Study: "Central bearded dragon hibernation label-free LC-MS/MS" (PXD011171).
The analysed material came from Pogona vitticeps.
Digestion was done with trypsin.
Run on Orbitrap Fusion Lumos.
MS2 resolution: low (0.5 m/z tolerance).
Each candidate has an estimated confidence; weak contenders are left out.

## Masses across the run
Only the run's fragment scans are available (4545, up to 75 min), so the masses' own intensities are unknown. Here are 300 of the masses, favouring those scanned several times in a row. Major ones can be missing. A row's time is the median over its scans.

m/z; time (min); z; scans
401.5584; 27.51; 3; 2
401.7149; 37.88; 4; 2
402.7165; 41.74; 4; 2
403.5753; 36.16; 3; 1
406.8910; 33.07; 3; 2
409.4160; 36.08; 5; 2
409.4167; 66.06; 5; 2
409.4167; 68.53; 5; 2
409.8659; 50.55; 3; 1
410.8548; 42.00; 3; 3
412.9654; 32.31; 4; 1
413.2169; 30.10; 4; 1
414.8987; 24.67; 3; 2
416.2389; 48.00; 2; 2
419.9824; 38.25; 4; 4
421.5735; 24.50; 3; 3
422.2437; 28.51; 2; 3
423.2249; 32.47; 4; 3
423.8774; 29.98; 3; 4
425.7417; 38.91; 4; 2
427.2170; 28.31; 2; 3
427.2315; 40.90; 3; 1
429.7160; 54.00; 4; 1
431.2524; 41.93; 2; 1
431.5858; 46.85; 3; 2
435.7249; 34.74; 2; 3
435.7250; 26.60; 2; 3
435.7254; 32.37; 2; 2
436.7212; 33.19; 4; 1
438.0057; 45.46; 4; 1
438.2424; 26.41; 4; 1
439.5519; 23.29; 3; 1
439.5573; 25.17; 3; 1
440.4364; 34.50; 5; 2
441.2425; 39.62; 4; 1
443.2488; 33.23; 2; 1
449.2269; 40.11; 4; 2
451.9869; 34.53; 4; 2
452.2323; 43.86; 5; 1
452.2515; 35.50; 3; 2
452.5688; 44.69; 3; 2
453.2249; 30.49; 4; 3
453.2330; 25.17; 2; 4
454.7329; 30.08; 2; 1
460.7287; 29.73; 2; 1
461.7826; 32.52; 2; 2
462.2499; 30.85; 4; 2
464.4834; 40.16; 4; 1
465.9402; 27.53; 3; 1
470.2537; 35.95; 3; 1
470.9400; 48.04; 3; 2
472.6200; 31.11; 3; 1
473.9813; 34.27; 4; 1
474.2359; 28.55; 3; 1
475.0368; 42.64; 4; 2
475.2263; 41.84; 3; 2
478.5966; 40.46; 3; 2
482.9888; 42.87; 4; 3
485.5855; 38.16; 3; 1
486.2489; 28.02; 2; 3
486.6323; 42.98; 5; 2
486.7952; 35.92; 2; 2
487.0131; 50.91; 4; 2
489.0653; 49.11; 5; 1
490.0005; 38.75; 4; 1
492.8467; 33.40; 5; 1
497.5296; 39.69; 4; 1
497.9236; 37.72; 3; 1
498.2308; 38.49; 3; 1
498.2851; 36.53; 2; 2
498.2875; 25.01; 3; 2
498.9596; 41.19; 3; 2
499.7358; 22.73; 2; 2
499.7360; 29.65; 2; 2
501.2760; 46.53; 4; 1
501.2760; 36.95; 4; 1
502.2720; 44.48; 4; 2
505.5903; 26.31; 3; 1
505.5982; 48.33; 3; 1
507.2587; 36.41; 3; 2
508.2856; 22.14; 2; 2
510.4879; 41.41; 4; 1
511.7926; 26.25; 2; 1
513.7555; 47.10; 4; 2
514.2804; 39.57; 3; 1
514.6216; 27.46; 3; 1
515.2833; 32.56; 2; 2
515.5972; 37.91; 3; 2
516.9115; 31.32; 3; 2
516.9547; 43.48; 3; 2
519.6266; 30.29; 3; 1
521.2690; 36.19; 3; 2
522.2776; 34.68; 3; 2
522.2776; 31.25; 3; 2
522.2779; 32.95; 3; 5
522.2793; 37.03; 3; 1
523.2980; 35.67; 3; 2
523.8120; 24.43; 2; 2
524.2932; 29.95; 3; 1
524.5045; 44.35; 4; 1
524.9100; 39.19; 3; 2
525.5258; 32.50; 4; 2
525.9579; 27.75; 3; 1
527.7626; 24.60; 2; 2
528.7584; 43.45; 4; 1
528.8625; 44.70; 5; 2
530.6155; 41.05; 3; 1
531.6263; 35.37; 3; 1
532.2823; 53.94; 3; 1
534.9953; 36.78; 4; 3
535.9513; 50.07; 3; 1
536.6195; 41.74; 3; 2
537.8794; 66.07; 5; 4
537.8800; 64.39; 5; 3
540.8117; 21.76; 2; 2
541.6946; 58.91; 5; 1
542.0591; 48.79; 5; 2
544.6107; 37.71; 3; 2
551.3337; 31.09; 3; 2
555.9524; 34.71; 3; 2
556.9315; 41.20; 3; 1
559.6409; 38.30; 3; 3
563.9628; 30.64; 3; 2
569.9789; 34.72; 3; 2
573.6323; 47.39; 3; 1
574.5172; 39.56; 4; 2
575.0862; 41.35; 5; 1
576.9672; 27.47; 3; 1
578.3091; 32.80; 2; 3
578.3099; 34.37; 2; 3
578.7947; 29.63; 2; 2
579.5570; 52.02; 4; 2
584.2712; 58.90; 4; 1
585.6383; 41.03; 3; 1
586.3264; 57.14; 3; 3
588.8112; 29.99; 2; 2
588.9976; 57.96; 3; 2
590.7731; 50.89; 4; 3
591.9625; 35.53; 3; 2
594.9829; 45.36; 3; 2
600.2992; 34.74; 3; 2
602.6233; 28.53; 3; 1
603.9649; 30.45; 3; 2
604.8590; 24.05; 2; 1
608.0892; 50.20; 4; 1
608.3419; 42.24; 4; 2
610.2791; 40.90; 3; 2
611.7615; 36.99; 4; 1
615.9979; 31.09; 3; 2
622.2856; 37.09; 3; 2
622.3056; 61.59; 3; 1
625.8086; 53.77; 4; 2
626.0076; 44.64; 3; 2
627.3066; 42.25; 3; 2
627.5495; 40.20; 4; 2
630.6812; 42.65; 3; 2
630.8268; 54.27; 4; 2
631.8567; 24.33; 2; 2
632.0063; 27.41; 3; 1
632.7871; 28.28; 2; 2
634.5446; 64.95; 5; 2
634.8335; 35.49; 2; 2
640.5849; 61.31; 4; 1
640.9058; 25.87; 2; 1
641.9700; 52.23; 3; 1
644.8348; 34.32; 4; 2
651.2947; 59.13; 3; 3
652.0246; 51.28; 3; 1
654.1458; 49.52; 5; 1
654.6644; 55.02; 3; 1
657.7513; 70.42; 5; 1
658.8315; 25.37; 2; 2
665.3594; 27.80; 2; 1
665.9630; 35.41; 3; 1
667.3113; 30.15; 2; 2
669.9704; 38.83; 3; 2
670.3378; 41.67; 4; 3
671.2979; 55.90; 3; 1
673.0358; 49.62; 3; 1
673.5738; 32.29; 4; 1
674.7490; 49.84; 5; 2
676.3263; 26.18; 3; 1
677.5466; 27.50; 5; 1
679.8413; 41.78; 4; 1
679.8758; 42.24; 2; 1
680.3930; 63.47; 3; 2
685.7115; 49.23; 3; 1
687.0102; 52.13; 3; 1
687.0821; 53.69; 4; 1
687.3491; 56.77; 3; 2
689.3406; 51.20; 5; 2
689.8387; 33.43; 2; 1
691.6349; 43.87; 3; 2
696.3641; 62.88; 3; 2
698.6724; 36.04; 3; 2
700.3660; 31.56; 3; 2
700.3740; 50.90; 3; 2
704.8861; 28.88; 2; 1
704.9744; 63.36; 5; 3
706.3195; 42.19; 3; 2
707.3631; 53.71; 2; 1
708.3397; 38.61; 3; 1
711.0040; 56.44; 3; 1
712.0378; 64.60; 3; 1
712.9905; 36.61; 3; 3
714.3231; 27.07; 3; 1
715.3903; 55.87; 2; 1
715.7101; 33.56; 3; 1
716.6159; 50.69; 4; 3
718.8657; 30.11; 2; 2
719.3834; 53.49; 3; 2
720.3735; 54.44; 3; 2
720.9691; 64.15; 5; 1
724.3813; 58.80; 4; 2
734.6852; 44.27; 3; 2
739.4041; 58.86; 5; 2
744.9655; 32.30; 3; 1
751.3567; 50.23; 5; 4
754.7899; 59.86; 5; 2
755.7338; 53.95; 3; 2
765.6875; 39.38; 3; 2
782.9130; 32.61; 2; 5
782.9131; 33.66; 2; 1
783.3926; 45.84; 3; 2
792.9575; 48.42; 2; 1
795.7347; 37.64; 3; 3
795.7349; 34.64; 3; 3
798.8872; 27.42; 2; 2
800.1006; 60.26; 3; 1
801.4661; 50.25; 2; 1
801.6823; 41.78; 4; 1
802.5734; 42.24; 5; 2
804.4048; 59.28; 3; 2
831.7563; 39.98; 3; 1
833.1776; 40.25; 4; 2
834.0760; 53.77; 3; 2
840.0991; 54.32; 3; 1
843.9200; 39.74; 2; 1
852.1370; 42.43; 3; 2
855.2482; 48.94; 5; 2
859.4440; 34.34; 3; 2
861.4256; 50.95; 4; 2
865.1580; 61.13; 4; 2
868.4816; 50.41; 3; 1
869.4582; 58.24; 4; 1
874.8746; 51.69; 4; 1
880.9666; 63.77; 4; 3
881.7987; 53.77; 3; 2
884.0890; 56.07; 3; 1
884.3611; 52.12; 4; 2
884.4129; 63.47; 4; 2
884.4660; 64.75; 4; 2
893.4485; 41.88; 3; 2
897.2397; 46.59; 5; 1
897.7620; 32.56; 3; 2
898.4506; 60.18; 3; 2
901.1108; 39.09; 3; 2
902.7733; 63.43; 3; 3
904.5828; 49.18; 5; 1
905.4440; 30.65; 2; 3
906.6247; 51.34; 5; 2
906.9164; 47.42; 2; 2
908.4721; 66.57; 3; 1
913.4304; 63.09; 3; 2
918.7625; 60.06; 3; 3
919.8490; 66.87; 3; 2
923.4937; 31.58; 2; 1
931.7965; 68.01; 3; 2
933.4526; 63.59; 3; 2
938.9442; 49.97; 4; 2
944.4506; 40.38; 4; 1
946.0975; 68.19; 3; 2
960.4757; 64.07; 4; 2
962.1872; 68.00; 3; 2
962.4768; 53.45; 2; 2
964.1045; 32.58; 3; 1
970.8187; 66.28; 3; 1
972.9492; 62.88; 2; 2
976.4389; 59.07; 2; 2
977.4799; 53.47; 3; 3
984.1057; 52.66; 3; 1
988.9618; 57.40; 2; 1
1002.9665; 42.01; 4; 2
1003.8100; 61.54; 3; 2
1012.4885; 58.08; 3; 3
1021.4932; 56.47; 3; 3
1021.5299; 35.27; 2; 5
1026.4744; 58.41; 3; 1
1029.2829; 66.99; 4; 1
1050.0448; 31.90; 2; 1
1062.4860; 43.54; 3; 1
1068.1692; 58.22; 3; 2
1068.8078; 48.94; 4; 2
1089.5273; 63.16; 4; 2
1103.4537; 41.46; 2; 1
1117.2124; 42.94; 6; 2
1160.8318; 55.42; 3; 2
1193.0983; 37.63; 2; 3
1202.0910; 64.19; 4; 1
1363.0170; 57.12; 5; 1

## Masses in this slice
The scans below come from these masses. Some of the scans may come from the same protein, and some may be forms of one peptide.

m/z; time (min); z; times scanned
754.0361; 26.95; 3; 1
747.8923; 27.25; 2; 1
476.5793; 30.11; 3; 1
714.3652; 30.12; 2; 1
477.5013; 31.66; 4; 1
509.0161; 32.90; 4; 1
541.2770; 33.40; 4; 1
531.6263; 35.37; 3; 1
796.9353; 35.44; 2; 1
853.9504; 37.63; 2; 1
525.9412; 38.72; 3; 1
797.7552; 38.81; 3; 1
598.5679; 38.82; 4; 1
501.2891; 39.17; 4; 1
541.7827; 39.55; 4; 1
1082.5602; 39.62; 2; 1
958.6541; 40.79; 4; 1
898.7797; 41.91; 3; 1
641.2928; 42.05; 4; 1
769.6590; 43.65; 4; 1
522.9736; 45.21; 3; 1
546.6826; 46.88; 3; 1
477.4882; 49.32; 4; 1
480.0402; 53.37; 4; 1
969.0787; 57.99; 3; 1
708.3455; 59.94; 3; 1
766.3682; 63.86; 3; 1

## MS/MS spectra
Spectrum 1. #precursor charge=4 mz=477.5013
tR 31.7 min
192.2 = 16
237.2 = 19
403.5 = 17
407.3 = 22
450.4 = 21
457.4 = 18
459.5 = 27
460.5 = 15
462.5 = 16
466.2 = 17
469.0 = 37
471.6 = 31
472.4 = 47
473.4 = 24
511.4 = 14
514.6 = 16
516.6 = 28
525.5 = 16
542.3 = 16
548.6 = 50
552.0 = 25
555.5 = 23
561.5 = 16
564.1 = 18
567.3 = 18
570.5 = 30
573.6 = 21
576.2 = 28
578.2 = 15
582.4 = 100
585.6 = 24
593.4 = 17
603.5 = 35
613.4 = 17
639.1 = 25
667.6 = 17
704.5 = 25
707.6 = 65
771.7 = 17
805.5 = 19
Peptide candidates:
- YTTKHLNDETTSKQIK	99%
Matched peaks:
603.5: y5
704.5: y6
805.5: y7
403.5: y7++
525.5: y9++
639.1: y11++
707.6: y12++
472.4: y12+++
771.7: y13++
548.6: y14+++
552.0: b9++
613.4: b5-H2O
593.4: b10-H2O++
237.2: a2
516.6: y4 or y9-H2O++
582.4: y10++ or y15+++

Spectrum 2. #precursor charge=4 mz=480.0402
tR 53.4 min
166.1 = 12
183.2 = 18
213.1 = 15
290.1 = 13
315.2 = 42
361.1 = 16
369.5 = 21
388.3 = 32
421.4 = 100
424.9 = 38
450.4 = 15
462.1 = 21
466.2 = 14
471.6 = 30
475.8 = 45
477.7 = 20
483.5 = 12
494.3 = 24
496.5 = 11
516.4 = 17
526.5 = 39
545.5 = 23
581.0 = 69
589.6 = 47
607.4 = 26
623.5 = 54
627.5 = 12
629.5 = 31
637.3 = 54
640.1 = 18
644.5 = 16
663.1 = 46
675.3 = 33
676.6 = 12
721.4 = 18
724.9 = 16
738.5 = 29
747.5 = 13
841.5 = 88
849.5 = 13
Peptide candidates:
- QLRLINQPLPDLKNVR	90%
Matched peaks:
388.3: y3
516.4: y4
629.5: y5
315.2: y5++
841.5: y7
421.4: y7++
477.7: y8++
526.5: y9++
738.5: b6
494.3: b4-NH3
607.4: b5-NH3
721.4: b6-NH3
849.5: b7-NH3
475.8: precursor-H2O++++

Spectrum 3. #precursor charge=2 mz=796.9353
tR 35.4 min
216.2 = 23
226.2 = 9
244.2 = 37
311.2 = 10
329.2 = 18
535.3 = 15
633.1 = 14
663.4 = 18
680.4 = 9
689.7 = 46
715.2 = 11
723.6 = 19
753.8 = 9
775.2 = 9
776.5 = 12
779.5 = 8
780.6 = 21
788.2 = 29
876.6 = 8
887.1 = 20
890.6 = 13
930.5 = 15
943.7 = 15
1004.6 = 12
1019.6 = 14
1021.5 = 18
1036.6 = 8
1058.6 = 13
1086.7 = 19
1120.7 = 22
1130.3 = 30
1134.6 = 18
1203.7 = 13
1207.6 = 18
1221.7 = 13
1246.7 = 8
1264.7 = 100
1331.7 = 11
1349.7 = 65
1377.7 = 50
Peptide candidates:
- SKIGSTENIKYQPK	99%
Matched peaks:
244.2: y2
535.3: y4
663.4: y5
776.5: y6
890.6: y7
1019.6: y8
1120.7: y9
1207.6: y10
1264.7: y11
633.1: y11++
1377.7: y12
689.7: y12++
753.8: y13++
216.2: b2
329.2: b3
930.5: b9
1058.6: b10
1221.7: b11
1349.7: b12
226.2: y2-H2O
1246.7: y11-H2O
680.4: y12-H2O++
311.2: b3-H2O
1203.7: b11-H2O
1331.7: b12-H2O
788.2: precursor-H2O++

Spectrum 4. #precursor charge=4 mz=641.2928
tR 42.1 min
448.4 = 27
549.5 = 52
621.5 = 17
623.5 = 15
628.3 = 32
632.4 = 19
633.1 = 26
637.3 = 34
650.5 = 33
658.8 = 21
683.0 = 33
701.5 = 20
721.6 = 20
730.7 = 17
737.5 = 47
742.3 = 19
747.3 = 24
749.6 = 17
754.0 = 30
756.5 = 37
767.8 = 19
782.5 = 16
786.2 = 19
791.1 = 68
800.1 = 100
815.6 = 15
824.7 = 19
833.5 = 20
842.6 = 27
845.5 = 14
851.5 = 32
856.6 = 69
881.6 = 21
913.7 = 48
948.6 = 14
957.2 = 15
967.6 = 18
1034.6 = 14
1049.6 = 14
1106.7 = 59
Peptide candidates:
- GM(+15.99)SADRERDENSFSLNSTTSSVR	90%
Matched peaks:
448.4: y4
549.5: y5
650.5: y6
737.5: y7
851.5: y8
683.0: b12++
756.5: b13++
800.1: b14++
856.6: b15++
913.7: b16++
957.2: b17++
632.4: y6-H2O
833.5: y8-H2O
1034.6: b9 or y10-NH3

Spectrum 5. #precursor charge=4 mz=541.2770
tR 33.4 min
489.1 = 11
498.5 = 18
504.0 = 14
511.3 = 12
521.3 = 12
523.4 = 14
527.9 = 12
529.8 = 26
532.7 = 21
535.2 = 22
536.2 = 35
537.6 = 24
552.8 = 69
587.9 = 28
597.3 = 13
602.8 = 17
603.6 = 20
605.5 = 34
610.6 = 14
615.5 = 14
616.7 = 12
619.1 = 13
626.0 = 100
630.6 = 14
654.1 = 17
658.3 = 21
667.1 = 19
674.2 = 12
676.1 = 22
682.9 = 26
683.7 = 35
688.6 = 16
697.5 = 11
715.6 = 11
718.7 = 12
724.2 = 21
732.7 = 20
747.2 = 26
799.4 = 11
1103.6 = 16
Peptide candidates:
- QTAAGGETNQTPGAFKQAKEK	90%
Matched peaks:
504.0: y9++
1103.6: y10
552.8: y10++
602.8: y11++
667.1: y12++
724.2: y13++
597.3: b7-H2O
521.3: b11-H2O++

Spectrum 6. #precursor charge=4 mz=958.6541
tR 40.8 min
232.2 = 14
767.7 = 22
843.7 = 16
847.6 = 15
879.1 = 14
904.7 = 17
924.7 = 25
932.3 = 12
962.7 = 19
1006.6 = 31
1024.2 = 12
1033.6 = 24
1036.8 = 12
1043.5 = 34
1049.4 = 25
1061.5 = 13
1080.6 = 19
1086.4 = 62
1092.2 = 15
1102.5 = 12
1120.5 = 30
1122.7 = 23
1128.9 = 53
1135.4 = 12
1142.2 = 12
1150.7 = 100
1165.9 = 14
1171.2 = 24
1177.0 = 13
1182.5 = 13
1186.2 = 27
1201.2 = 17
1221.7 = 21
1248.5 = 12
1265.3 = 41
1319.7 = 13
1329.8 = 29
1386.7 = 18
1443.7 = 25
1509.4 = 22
Peptide candidates:
- AC(+57.02)AQQQQMDLESAAPHQEDTGESAKSTEARPDDDD	99%
Matched peaks:
932.3: y8
1120.5: y10
1248.5: y11
1319.7: y12
847.6: y16++
1150.7: y21++
767.7: y21+++
1186.2: y22++
1221.7: y23++
1265.3: y24++
1329.8: y25++
924.7: y26+++
1443.7: y27++
1509.4: y28++
1006.6: y28+++
1049.4: y29+++
1201.2: y33+++
232.2: b2
1061.5: b9
1086.4: b30+++
904.7: y17++ or b25+++
1033.6: y19++ or y9

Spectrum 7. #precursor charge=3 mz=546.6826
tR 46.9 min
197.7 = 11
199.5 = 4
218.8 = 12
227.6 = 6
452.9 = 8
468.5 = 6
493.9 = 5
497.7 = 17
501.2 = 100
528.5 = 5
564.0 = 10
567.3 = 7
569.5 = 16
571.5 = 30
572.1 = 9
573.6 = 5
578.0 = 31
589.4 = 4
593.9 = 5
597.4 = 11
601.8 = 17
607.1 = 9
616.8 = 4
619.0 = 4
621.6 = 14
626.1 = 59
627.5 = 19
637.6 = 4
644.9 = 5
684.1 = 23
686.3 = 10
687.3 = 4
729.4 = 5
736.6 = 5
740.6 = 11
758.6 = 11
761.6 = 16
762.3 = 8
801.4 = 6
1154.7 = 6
Peptide candidates:
- SAILVPTEKKVAIIR	90%
Matched peaks:
571.5: y5
1154.7: y10
578.0: y10++
627.5: y11++
684.1: y12++
740.6: y13++

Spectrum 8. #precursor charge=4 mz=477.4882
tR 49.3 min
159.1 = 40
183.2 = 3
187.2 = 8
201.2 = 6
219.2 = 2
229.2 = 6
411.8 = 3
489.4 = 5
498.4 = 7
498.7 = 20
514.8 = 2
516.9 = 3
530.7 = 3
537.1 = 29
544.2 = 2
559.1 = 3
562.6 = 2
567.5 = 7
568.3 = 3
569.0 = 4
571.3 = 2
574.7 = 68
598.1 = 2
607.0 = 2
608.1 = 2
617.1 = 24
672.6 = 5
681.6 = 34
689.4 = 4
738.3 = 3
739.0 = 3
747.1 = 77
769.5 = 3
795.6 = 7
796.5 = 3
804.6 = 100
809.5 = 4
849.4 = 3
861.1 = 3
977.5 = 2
Peptide candidates:
- SVLDMEVRKC(+57.02)ISC(+57.02)GPR	99%
Matched peaks:
689.4: y6
849.4: y7
977.5: y8
567.5: y9++
617.1: y10++
681.6: y11++
747.1: y12++
498.7: y12+++
804.6: y13++
537.1: y13+++
861.1: y14++
574.7: y14+++
187.2: b2
809.5: b14-H2O++
159.1: a2

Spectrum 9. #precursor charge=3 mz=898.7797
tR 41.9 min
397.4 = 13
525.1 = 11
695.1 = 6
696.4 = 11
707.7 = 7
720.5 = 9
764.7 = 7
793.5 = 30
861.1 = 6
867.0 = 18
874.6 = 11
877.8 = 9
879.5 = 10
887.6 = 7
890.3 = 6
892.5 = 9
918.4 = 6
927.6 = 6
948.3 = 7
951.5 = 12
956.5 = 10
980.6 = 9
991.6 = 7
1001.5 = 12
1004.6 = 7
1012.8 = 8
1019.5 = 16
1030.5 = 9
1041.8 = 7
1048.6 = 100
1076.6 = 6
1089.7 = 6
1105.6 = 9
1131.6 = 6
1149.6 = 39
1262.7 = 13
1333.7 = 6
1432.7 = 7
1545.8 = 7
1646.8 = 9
Peptide candidates:
- TGKSGTSTPTTPGSTAITPGTPPSYSSR	90%
Matched peaks:
696.4: y6
793.5: y7
397.4: y7++
951.5: y9
1048.6: y10
525.1: y10++
1149.6: y11
1262.7: y12
1333.7: y13
720.5: b8
918.4: b10
1019.5: b11
1432.7: b16
1545.8: b17
1646.8: b18
1030.5: y10-H2O
1131.6: y11-H2O
1001.5: b11-H2O

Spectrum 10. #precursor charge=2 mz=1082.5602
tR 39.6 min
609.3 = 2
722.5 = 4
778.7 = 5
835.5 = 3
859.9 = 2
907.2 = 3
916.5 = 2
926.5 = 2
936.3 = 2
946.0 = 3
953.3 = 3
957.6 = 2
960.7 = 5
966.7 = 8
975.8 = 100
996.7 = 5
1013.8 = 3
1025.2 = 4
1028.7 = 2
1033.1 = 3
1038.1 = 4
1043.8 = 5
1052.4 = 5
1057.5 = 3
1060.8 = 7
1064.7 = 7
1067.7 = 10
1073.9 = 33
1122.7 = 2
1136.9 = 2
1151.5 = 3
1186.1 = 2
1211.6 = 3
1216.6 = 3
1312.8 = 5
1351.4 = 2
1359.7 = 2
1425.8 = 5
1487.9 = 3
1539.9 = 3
Peptide candidates:
- VDHGAEIITQSPGRSSVASPR	99%
Matched peaks:
916.5: y9
1013.8: y10
778.7: y15++
907.2: y18++
975.8: y19++
1033.1: y20++
609.3: b6
722.5: b7
835.5: b8
1064.7: b10
996.7: y10-NH3
1312.8: y13-NH3
1425.8: y14-NH3
966.7: y19-H2O++
1073.9: precursor-H2O++

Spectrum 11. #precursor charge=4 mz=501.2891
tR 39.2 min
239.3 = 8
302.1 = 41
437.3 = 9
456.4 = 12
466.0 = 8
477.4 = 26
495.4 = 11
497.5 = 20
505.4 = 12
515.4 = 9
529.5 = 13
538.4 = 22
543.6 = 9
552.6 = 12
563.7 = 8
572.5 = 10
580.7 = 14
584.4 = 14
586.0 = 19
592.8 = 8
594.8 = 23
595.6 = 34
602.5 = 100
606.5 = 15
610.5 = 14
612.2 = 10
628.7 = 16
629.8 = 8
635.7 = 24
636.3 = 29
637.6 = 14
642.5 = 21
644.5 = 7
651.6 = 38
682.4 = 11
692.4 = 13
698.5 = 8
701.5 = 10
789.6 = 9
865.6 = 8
Peptide candidates:
- TPHTPGTPKSAILVPTEKK	99%
Matched peaks:
505.4: y4
602.5: y5
302.1: y5++
701.5: y6
543.6: y10++
437.3: b4
692.4: b7
789.6: b8
538.4: b11++
594.8: b12++
651.6: b13++
584.4: y5-H2O
529.5: b11-H2O++
586.0: b12-H2O++
642.5: b13-H2O++

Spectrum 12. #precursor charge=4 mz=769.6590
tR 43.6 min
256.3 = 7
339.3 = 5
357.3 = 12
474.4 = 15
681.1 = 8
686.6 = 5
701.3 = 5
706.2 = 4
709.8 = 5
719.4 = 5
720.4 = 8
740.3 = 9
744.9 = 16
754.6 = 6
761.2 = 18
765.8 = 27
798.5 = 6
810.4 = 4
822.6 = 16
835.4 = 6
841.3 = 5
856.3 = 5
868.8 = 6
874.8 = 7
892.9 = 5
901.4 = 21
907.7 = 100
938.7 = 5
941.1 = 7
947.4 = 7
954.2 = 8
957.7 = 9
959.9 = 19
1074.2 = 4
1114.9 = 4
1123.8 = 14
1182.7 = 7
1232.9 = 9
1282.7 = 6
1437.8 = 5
Peptide candidates:
- TPGTPGTPSYSRTPHTPGTPKSAILVPTEK	99%
Matched peaks:
474.4: y4
686.6: y6
957.7: y9
1182.7: y11
1437.8: y14
1232.9: y23++
941.1: y27+++
959.9: y28+++
256.3: b3
357.3: b4
947.4: b19++
901.4: y26-H2O+++
339.3: b4-H2O
938.7: b19-H2O++

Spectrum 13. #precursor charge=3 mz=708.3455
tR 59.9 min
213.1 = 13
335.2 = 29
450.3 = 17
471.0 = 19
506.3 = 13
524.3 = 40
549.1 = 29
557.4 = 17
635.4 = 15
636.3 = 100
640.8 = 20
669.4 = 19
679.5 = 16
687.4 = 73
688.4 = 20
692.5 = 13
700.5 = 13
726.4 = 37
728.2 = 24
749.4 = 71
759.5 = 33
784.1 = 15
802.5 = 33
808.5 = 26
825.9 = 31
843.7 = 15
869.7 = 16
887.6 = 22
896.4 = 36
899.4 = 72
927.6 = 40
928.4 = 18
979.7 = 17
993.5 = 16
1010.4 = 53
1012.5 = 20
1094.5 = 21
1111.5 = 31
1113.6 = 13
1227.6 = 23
Peptide candidates:
- SHTVVYPDITNFLSVDC(+57.02)R	99%
Matched peaks:
335.2: y2
549.1: y4
636.3: y5
749.4: y6
896.4: y7
1010.4: y8
1111.5: y9
213.1: b4++
524.3: b5
687.4: b6
1012.5: b9
1113.6: b10
557.4: b10++
1227.6: b11
993.5: y8-NH3
1094.5: y9-NH3
506.3: b5-H2O
669.4: b6-H2O
450.3: b8++ or y3
899.4: b8 or y15++
688.4: b6 isotope

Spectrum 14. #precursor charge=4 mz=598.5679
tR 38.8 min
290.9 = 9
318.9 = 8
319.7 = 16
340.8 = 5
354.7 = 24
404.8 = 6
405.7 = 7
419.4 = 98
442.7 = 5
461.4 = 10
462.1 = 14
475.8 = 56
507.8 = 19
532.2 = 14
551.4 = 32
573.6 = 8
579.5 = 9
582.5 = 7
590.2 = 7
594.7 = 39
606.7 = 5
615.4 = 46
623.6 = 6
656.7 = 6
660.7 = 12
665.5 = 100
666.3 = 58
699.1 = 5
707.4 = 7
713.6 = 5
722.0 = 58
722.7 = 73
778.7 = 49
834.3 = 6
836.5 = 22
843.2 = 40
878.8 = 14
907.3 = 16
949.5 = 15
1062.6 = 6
Against scan 10, this peptide measures about 227.14 Da heavier. The peaks in common include scan 10's y15++ and y18++. Moved by the same mass: that scan's b6 to 836.5 (b8 here), b7 to 949.5 (b9 here), b8 to 1062.6 (b10 here).
Peptide candidates:
- ARVDHGAEIITQSPGRSSVASPR	90%
Matched peaks:
665.5: y13++
722.0: y14++
778.7: y15++
843.2: y16++
878.8: y17++
907.3: y18++
579.5: b5
318.9: b6++
707.4: b7
836.5: b8
949.5: b9
1062.6: b10
532.2: b10++
582.5: b11++

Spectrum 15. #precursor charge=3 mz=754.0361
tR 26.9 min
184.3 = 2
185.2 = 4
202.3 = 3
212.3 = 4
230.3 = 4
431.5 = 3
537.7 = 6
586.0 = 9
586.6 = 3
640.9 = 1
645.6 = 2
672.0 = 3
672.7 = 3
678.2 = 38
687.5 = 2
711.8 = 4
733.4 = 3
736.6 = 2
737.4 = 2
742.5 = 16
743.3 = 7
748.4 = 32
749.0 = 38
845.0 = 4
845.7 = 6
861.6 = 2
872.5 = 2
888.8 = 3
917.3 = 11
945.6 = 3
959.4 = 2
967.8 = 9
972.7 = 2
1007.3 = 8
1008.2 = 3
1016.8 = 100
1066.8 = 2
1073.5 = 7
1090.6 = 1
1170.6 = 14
Peptide candidates: not identified

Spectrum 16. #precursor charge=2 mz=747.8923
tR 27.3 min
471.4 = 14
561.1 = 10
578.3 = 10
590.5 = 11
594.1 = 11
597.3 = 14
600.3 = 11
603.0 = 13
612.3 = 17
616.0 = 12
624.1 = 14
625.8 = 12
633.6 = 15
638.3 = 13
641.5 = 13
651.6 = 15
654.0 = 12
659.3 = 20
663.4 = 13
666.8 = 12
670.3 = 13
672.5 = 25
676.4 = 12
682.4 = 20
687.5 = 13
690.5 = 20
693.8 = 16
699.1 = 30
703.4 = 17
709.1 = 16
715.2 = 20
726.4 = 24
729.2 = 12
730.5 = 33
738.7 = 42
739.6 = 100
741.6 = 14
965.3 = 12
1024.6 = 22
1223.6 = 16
Peptide candidates:
- SAQSREHVEKAPR	99%
Matched peaks:
471.4: y4
600.3: y5
659.3: b6
1024.6: b9
1223.6: b11
682.4: y6-NH3
738.7: precursor-H2O++

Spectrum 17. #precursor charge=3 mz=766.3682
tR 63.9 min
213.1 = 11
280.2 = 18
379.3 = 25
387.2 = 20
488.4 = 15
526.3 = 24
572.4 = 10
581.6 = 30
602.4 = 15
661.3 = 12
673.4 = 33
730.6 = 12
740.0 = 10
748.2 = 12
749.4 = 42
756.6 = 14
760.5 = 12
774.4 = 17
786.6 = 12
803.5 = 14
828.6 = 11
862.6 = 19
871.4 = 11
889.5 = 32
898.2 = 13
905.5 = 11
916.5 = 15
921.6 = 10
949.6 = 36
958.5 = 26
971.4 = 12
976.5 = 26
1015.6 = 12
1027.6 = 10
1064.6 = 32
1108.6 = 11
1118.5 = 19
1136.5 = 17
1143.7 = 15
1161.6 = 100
Peptide candidates:
- AAHVFFTDSC(+57.02)PDSLFNELVK	99%
Matched peaks:
488.4: y4
602.4: y5
749.4: y6
862.6: y7
949.6: y8
1064.6: y9
1161.6: y10
581.6: y10++
661.3: y11++
280.2: b3
379.3: b4
526.3: b5
673.4: b6
774.4: b7
889.5: b8
976.5: b9
1136.5: b10
905.5: b16++
1143.7: y10-H2O
572.4: y10-H2O++
871.4: b8-H2O
958.5: b9-H2O
1118.5: b10-H2O
760.5: precursor-H2O+++

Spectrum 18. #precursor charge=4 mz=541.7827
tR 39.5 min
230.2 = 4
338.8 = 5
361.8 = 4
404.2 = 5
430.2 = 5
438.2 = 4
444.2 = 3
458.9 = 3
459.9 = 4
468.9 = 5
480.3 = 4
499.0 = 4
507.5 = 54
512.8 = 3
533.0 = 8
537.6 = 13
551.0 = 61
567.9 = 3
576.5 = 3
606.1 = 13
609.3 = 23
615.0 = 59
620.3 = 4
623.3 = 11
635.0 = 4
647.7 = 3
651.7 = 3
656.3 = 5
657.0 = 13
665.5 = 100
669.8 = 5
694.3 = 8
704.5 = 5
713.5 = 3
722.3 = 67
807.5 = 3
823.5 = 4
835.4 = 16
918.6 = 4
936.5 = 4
The same neutral mass as scan 10, in a different charge state and at about the same time. Recurring here: that scan's b6, b7 and b8.
Peptide candidates:
- VDHGAEIITQSPGRSSVASPR	90%
Matched peaks:
430.2: y4
458.9: y9++
507.5: y10++
551.0: y11++
615.0: y12++
665.5: y13++
480.3: b5
609.3: b6
722.3: b7
835.4: b8
936.5: b9
468.9: b9++
533.0: b10++
576.5: b11++
606.1: y12-H2O++
918.6: b9-H2O
694.3: a7
537.6: precursor-H2O++++

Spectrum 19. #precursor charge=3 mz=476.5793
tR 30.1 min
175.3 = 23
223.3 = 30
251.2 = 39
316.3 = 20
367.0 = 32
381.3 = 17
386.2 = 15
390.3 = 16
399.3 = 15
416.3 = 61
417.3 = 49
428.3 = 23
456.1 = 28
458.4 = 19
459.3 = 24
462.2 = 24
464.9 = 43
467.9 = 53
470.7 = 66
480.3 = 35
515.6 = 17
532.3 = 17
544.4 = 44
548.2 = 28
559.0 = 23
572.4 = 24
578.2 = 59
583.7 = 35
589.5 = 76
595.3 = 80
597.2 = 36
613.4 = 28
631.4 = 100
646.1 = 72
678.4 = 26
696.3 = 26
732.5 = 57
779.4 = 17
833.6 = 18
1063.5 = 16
Peptide candidates:
- HLNDDTTSKQIR	99%
Matched peaks:
175.3: y1
416.3: y3
544.4: y4
631.4: y5
316.3: y5++
732.5: y6
367.0: y6++
833.6: y7
1063.5: y9
532.3: y9++
589.5: y10++
646.1: y11++
251.2: b2
480.3: b4
595.3: b5
696.3: b6
399.3: b7++
613.4: y5-H2O
462.2: b4-H2O
578.2: b5-NH3
678.4: b6-H2O
779.4: b7-H2O
390.3: b7-H2O++
223.3: a2
470.7: precursor-H2O+++

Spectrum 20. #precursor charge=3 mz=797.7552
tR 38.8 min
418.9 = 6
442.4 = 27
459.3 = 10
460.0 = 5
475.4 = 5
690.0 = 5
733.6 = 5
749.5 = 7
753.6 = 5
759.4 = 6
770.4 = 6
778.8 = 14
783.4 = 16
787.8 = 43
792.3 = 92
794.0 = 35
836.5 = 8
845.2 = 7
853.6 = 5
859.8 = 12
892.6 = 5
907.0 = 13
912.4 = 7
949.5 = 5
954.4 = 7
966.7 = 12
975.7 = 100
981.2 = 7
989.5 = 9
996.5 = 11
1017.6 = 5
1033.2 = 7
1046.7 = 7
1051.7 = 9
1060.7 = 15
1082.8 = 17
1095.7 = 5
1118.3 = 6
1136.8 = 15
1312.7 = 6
The same neutral mass as scan 14, in a different charge state and at about the same time. Recurring here: scan 14's b8, b9, y15++ and y18++.
Peptide candidates:
- ARVDHGAEIITQSPGRSSVASPR	99%
Matched peaks:
859.8: y8
778.8: y15++
907.0: y18++
975.7: y19++
1033.2: y20++
1082.8: y21++
442.4: b4
836.5: b8
418.9: b8++
949.5: b9
475.4: b9++
690.0: b13++
845.2: b16++
1060.7: b21++
996.5: y10-NH3
966.7: y19-H2O++
1051.7: b21-H2O++

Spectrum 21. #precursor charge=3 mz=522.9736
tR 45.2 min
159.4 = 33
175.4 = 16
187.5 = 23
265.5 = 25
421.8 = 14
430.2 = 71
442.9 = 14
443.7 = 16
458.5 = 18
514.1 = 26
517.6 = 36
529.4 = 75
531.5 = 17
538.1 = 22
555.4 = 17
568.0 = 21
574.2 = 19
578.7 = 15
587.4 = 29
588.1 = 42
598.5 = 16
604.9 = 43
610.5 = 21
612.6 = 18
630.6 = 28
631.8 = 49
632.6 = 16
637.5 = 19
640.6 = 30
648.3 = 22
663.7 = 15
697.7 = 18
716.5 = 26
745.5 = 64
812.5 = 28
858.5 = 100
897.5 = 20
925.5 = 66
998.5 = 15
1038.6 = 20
Peptide candidates:
- SSLPRPSSIIPTRR	99%
Matched peaks:
529.4: y4
265.5: y4++
421.8: y7++
514.1: y9++
640.6: y11++
812.5: b8
925.5: b9
1038.6: b10

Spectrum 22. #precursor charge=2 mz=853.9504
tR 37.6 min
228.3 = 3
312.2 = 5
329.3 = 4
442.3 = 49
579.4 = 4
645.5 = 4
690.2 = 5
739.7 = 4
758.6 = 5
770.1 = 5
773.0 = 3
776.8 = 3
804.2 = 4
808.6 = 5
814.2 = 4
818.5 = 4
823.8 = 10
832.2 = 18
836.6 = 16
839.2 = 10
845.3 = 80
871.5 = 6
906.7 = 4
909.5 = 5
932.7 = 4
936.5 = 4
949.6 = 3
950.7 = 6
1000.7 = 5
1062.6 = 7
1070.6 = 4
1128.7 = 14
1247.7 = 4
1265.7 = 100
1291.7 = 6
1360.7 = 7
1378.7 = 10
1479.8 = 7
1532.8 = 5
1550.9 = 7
Against scan 14, the neutral mass is about 684.36 Da lighter. Recurring here: scan 14's b5, b8, b9 and b10.
Peptide candidates:
- ARVDHGAEIITQSPGR	99%
Matched peaks:
329.3: y3
645.5: y6
758.6: y7
871.5: y8
1000.7: y9
1128.7: y11
1265.7: y12
1479.8: y14
228.3: b2
442.3: b4
579.4: b5
836.6: b8
949.6: b9
1062.6: b10
1291.7: b12
1378.7: b13
1532.8: b15
312.2: y3-NH3
1247.7: y12-H2O
1360.7: b13-H2O
845.3: precursor-H2O++

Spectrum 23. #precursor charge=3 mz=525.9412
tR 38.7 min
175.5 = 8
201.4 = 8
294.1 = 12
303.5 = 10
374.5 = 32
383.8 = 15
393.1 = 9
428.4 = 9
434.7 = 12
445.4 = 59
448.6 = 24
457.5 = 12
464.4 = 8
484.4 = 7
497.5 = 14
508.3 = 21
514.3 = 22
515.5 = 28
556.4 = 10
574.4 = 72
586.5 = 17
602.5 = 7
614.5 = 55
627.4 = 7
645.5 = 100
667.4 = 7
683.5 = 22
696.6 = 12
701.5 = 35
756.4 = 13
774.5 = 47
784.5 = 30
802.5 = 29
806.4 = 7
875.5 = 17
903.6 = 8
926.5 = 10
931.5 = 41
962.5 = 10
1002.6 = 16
Peptide candidates:
- SRLASVSTEAEAAQR	99%
Matched peaks:
303.5: y2
374.5: y3
445.4: y4
574.4: y5
645.5: y6
774.5: y7
875.5: y8
962.5: y9
428.4: b4
515.5: b5
614.5: b6
802.5: b8
931.5: b9
1002.6: b10
556.4: y5-H2O
627.4: y6-H2O
683.5: b7-H2O
784.5: b8-H2O
393.1: b8-H2O++
457.5: b9-H2O++
586.5: a6
903.6: a9
701.5: b7 or b14++

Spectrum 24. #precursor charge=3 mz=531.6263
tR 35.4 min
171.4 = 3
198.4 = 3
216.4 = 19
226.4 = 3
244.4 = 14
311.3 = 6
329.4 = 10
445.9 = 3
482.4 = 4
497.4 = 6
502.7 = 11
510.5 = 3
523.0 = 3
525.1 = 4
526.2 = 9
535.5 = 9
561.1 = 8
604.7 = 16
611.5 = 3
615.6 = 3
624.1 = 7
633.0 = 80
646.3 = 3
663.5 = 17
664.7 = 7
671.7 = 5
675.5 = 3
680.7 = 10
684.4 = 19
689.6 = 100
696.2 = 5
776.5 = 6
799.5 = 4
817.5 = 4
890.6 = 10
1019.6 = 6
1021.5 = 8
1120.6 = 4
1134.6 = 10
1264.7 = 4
The same neutral mass as scan 3, in a different charge state and at about the same time. Recurring here: that scan's y5, y6, y7, y8, y9, y11, y11++ and y12++.
Peptide candidates:
- SKIGSTENIKYQPK	99%
Matched peaks:
244.4: y2
535.5: y4
663.5: y5
776.5: y6
890.6: y7
445.9: y7++
1019.6: y8
510.5: y8++
1120.6: y9
561.1: y9++
604.7: y10++
1264.7: y11
633.0: y11++
689.6: y12++
502.7: y13+++
216.4: b2
329.4: b3
817.5: b8
611.5: b11++
675.5: b12++
226.4: y2-H2O
624.1: y11-H2O++
680.7: y12-H2O++
198.4: b2-H2O
311.3: b3-H2O
799.5: b8-H2O
664.7: y5 isotope

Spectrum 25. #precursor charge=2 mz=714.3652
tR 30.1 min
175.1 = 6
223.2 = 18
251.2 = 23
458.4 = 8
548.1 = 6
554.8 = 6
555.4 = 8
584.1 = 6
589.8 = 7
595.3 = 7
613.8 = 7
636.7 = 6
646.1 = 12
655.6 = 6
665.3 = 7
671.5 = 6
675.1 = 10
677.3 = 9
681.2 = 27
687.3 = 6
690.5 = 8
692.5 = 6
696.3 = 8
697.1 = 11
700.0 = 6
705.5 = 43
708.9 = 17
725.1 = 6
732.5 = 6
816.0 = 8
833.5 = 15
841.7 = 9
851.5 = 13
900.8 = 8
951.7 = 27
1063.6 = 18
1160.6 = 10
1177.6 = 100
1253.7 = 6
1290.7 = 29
The same neutral mass as scan 19, at another charge and at about the same time. Recurring here: that scan's b2, b5, b6, y1, y6, y7, y9 and y11++.
Peptide candidates:
- HLNDDTTSKQIR	99%
Matched peaks:
175.1: y1
732.5: y6
833.5: y7
1063.6: y9
1177.6: y10
1290.7: y11
646.1: y11++
251.2: b2
595.3: b5
696.3: b6
1253.7: b11
1160.6: y10-NH3
223.2: a2
705.5: precursor-H2O++

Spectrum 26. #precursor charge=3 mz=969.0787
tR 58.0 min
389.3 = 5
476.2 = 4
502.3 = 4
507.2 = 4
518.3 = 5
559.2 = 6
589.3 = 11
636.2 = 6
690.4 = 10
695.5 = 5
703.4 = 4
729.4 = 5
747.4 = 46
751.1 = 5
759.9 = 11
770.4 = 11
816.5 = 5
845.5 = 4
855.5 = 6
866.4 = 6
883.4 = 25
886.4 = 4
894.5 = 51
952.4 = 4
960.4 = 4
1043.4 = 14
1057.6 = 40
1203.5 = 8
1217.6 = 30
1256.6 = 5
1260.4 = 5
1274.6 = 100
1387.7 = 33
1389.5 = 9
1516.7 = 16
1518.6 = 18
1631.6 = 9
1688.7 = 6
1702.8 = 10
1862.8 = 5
Peptide candidates:
- GHC(+57.02)FGPNIC(+57.02)C(+57.02)GEELGC(+57.02)YFGTAETLR	98%
Matched peaks:
389.3: y3
518.3: y4
589.3: y5
690.4: y6
747.4: y7
894.5: y8
1057.6: y9
1217.6: y10
1274.6: y11
1387.7: y12
1516.7: y13
1702.8: y15
1862.8: y16
502.3: b4
559.2: b5
770.4: b7
883.4: b8
1043.4: b9
1203.5: b10
1260.4: b11
1389.5: b12
695.5: b12++
1518.6: b13
759.9: b13++
1631.6: b14
816.5: b14++
1688.7: b15
729.4: y7-H2O
1256.6: y11-H2O
866.4: b8-NH3
855.5: a8

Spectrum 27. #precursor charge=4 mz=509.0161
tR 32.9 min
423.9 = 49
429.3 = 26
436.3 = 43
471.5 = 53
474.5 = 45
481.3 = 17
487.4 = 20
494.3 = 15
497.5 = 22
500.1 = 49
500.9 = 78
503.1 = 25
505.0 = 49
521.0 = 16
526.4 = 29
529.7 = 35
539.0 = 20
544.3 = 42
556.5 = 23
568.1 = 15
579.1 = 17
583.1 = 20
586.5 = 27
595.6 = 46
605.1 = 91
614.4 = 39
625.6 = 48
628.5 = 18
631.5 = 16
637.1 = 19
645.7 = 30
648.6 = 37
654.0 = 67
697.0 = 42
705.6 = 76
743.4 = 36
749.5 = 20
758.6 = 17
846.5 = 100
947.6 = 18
Peptide candidates:
- KQTAAGGETNQTPGAFKQAK	90%
Matched peaks:
749.5: y7
846.5: y8
423.9: y8++
947.6: y9
595.6: y11++
429.3: b4
614.4: b7
743.4: b8
474.5: y4 or y9++

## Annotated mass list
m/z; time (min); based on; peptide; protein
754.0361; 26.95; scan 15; no label; -
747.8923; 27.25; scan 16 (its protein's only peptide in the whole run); SAQSREHVEKAPR; ZNF622 (rests on one peptide)
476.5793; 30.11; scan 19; HLNDDTTSKQIR; a variant or close relative of CYRIB
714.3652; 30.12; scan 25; HLNDDTTSKQIR; a variant or close relative of CYRIB
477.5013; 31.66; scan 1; YTTKHLNDETTSKQIK; CYRIB
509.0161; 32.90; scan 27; KQTAAGGETNQTPGAFKQAK; MAP2
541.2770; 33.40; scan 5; QTAAGGETNQTPGAFKQAKEK; MAP2
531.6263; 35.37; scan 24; SKIGSTENIKYQPK; MAP2
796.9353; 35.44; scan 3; SKIGSTENIKYQPK; MAP2
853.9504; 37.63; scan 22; ARVDHGAEIITQSPGR; MAP2
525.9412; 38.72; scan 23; SRLASVSTEAEAAQR; MAP2
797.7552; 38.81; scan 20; ARVDHGAEIITQSPGRSSVASPR; MAP2
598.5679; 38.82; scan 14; ARVDHGAEIITQSPGRSSVASPR; MAP2
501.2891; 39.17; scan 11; TPHTPGTPKSAILVPTEKK; MAP2
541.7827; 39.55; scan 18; VDHGAEIITQSPGRSSVASPR; MAP2
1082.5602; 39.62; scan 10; VDHGAEIITQSPGRSSVASPR; MAP2
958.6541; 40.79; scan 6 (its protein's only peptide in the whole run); AC(+57.02)AQQQQMDLESAAPHQEDTGESAKSTEARPDDDD; LBHD2 (rests on one peptide)
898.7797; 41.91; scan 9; TGKSGTSTPTTPGSTAITPGTPPSYSSR; MAP2
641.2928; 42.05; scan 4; GM(+15.99)SADRERDENSFSLNSTTSSVR; MAP2
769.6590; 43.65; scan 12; TPGTPGTPSYSRTPHTPGTPKSAILVPTEK; MAP2
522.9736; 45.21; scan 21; SSLPRPSSIIPTRR; MAP2
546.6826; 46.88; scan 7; SAILVPTEKKVAIIR; MAP2
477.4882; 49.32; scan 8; SVLDMEVRKC(+57.02)ISC(+57.02)GPR; OXT
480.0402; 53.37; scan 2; QLRLINQPLPDLKNVR; MAP2
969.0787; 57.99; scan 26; GHC(+57.02)FGPNIC(+57.02)C(+57.02)GEELGC(+57.02)YFGTAETLR; OXT
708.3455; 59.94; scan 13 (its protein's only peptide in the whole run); SHTVVYPDITNFLSVDC(+57.02)R; ARFGEF3 (rests on one peptide)
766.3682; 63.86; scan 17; AAHVFFTDSC(+57.02)PDSLFNELVK; Syntaxin-binding protein 1 isoform X1 (A0ABM5F5H4)

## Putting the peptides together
- Scans 1, 19 and 25: 2 peptides of CYFIP-related Rac1 interactor B (CYRIB, A0A6J0V2E6) or of its close relatives.
- Scans 2, 3, 4, 5, 7, 9, 10, 11, 12, 14, 18, 20, 21, 22, 23, 24 and 27: 14 peptides of Microtubule-associated protein (MAP2, A0A6J0SJ26). These scans cover residues 878-892, 1627-1648, 1661-1697, 1709-1772, 1783-1812 and 1925-1947 of its 1982 residues.
- Scans 8 and 26: 2 peptides of Oxytocin-neurophysin 1 (OXT, A0A6J0VFB6). These scans cover residues 32-47 and 50-74 of its 120 residues.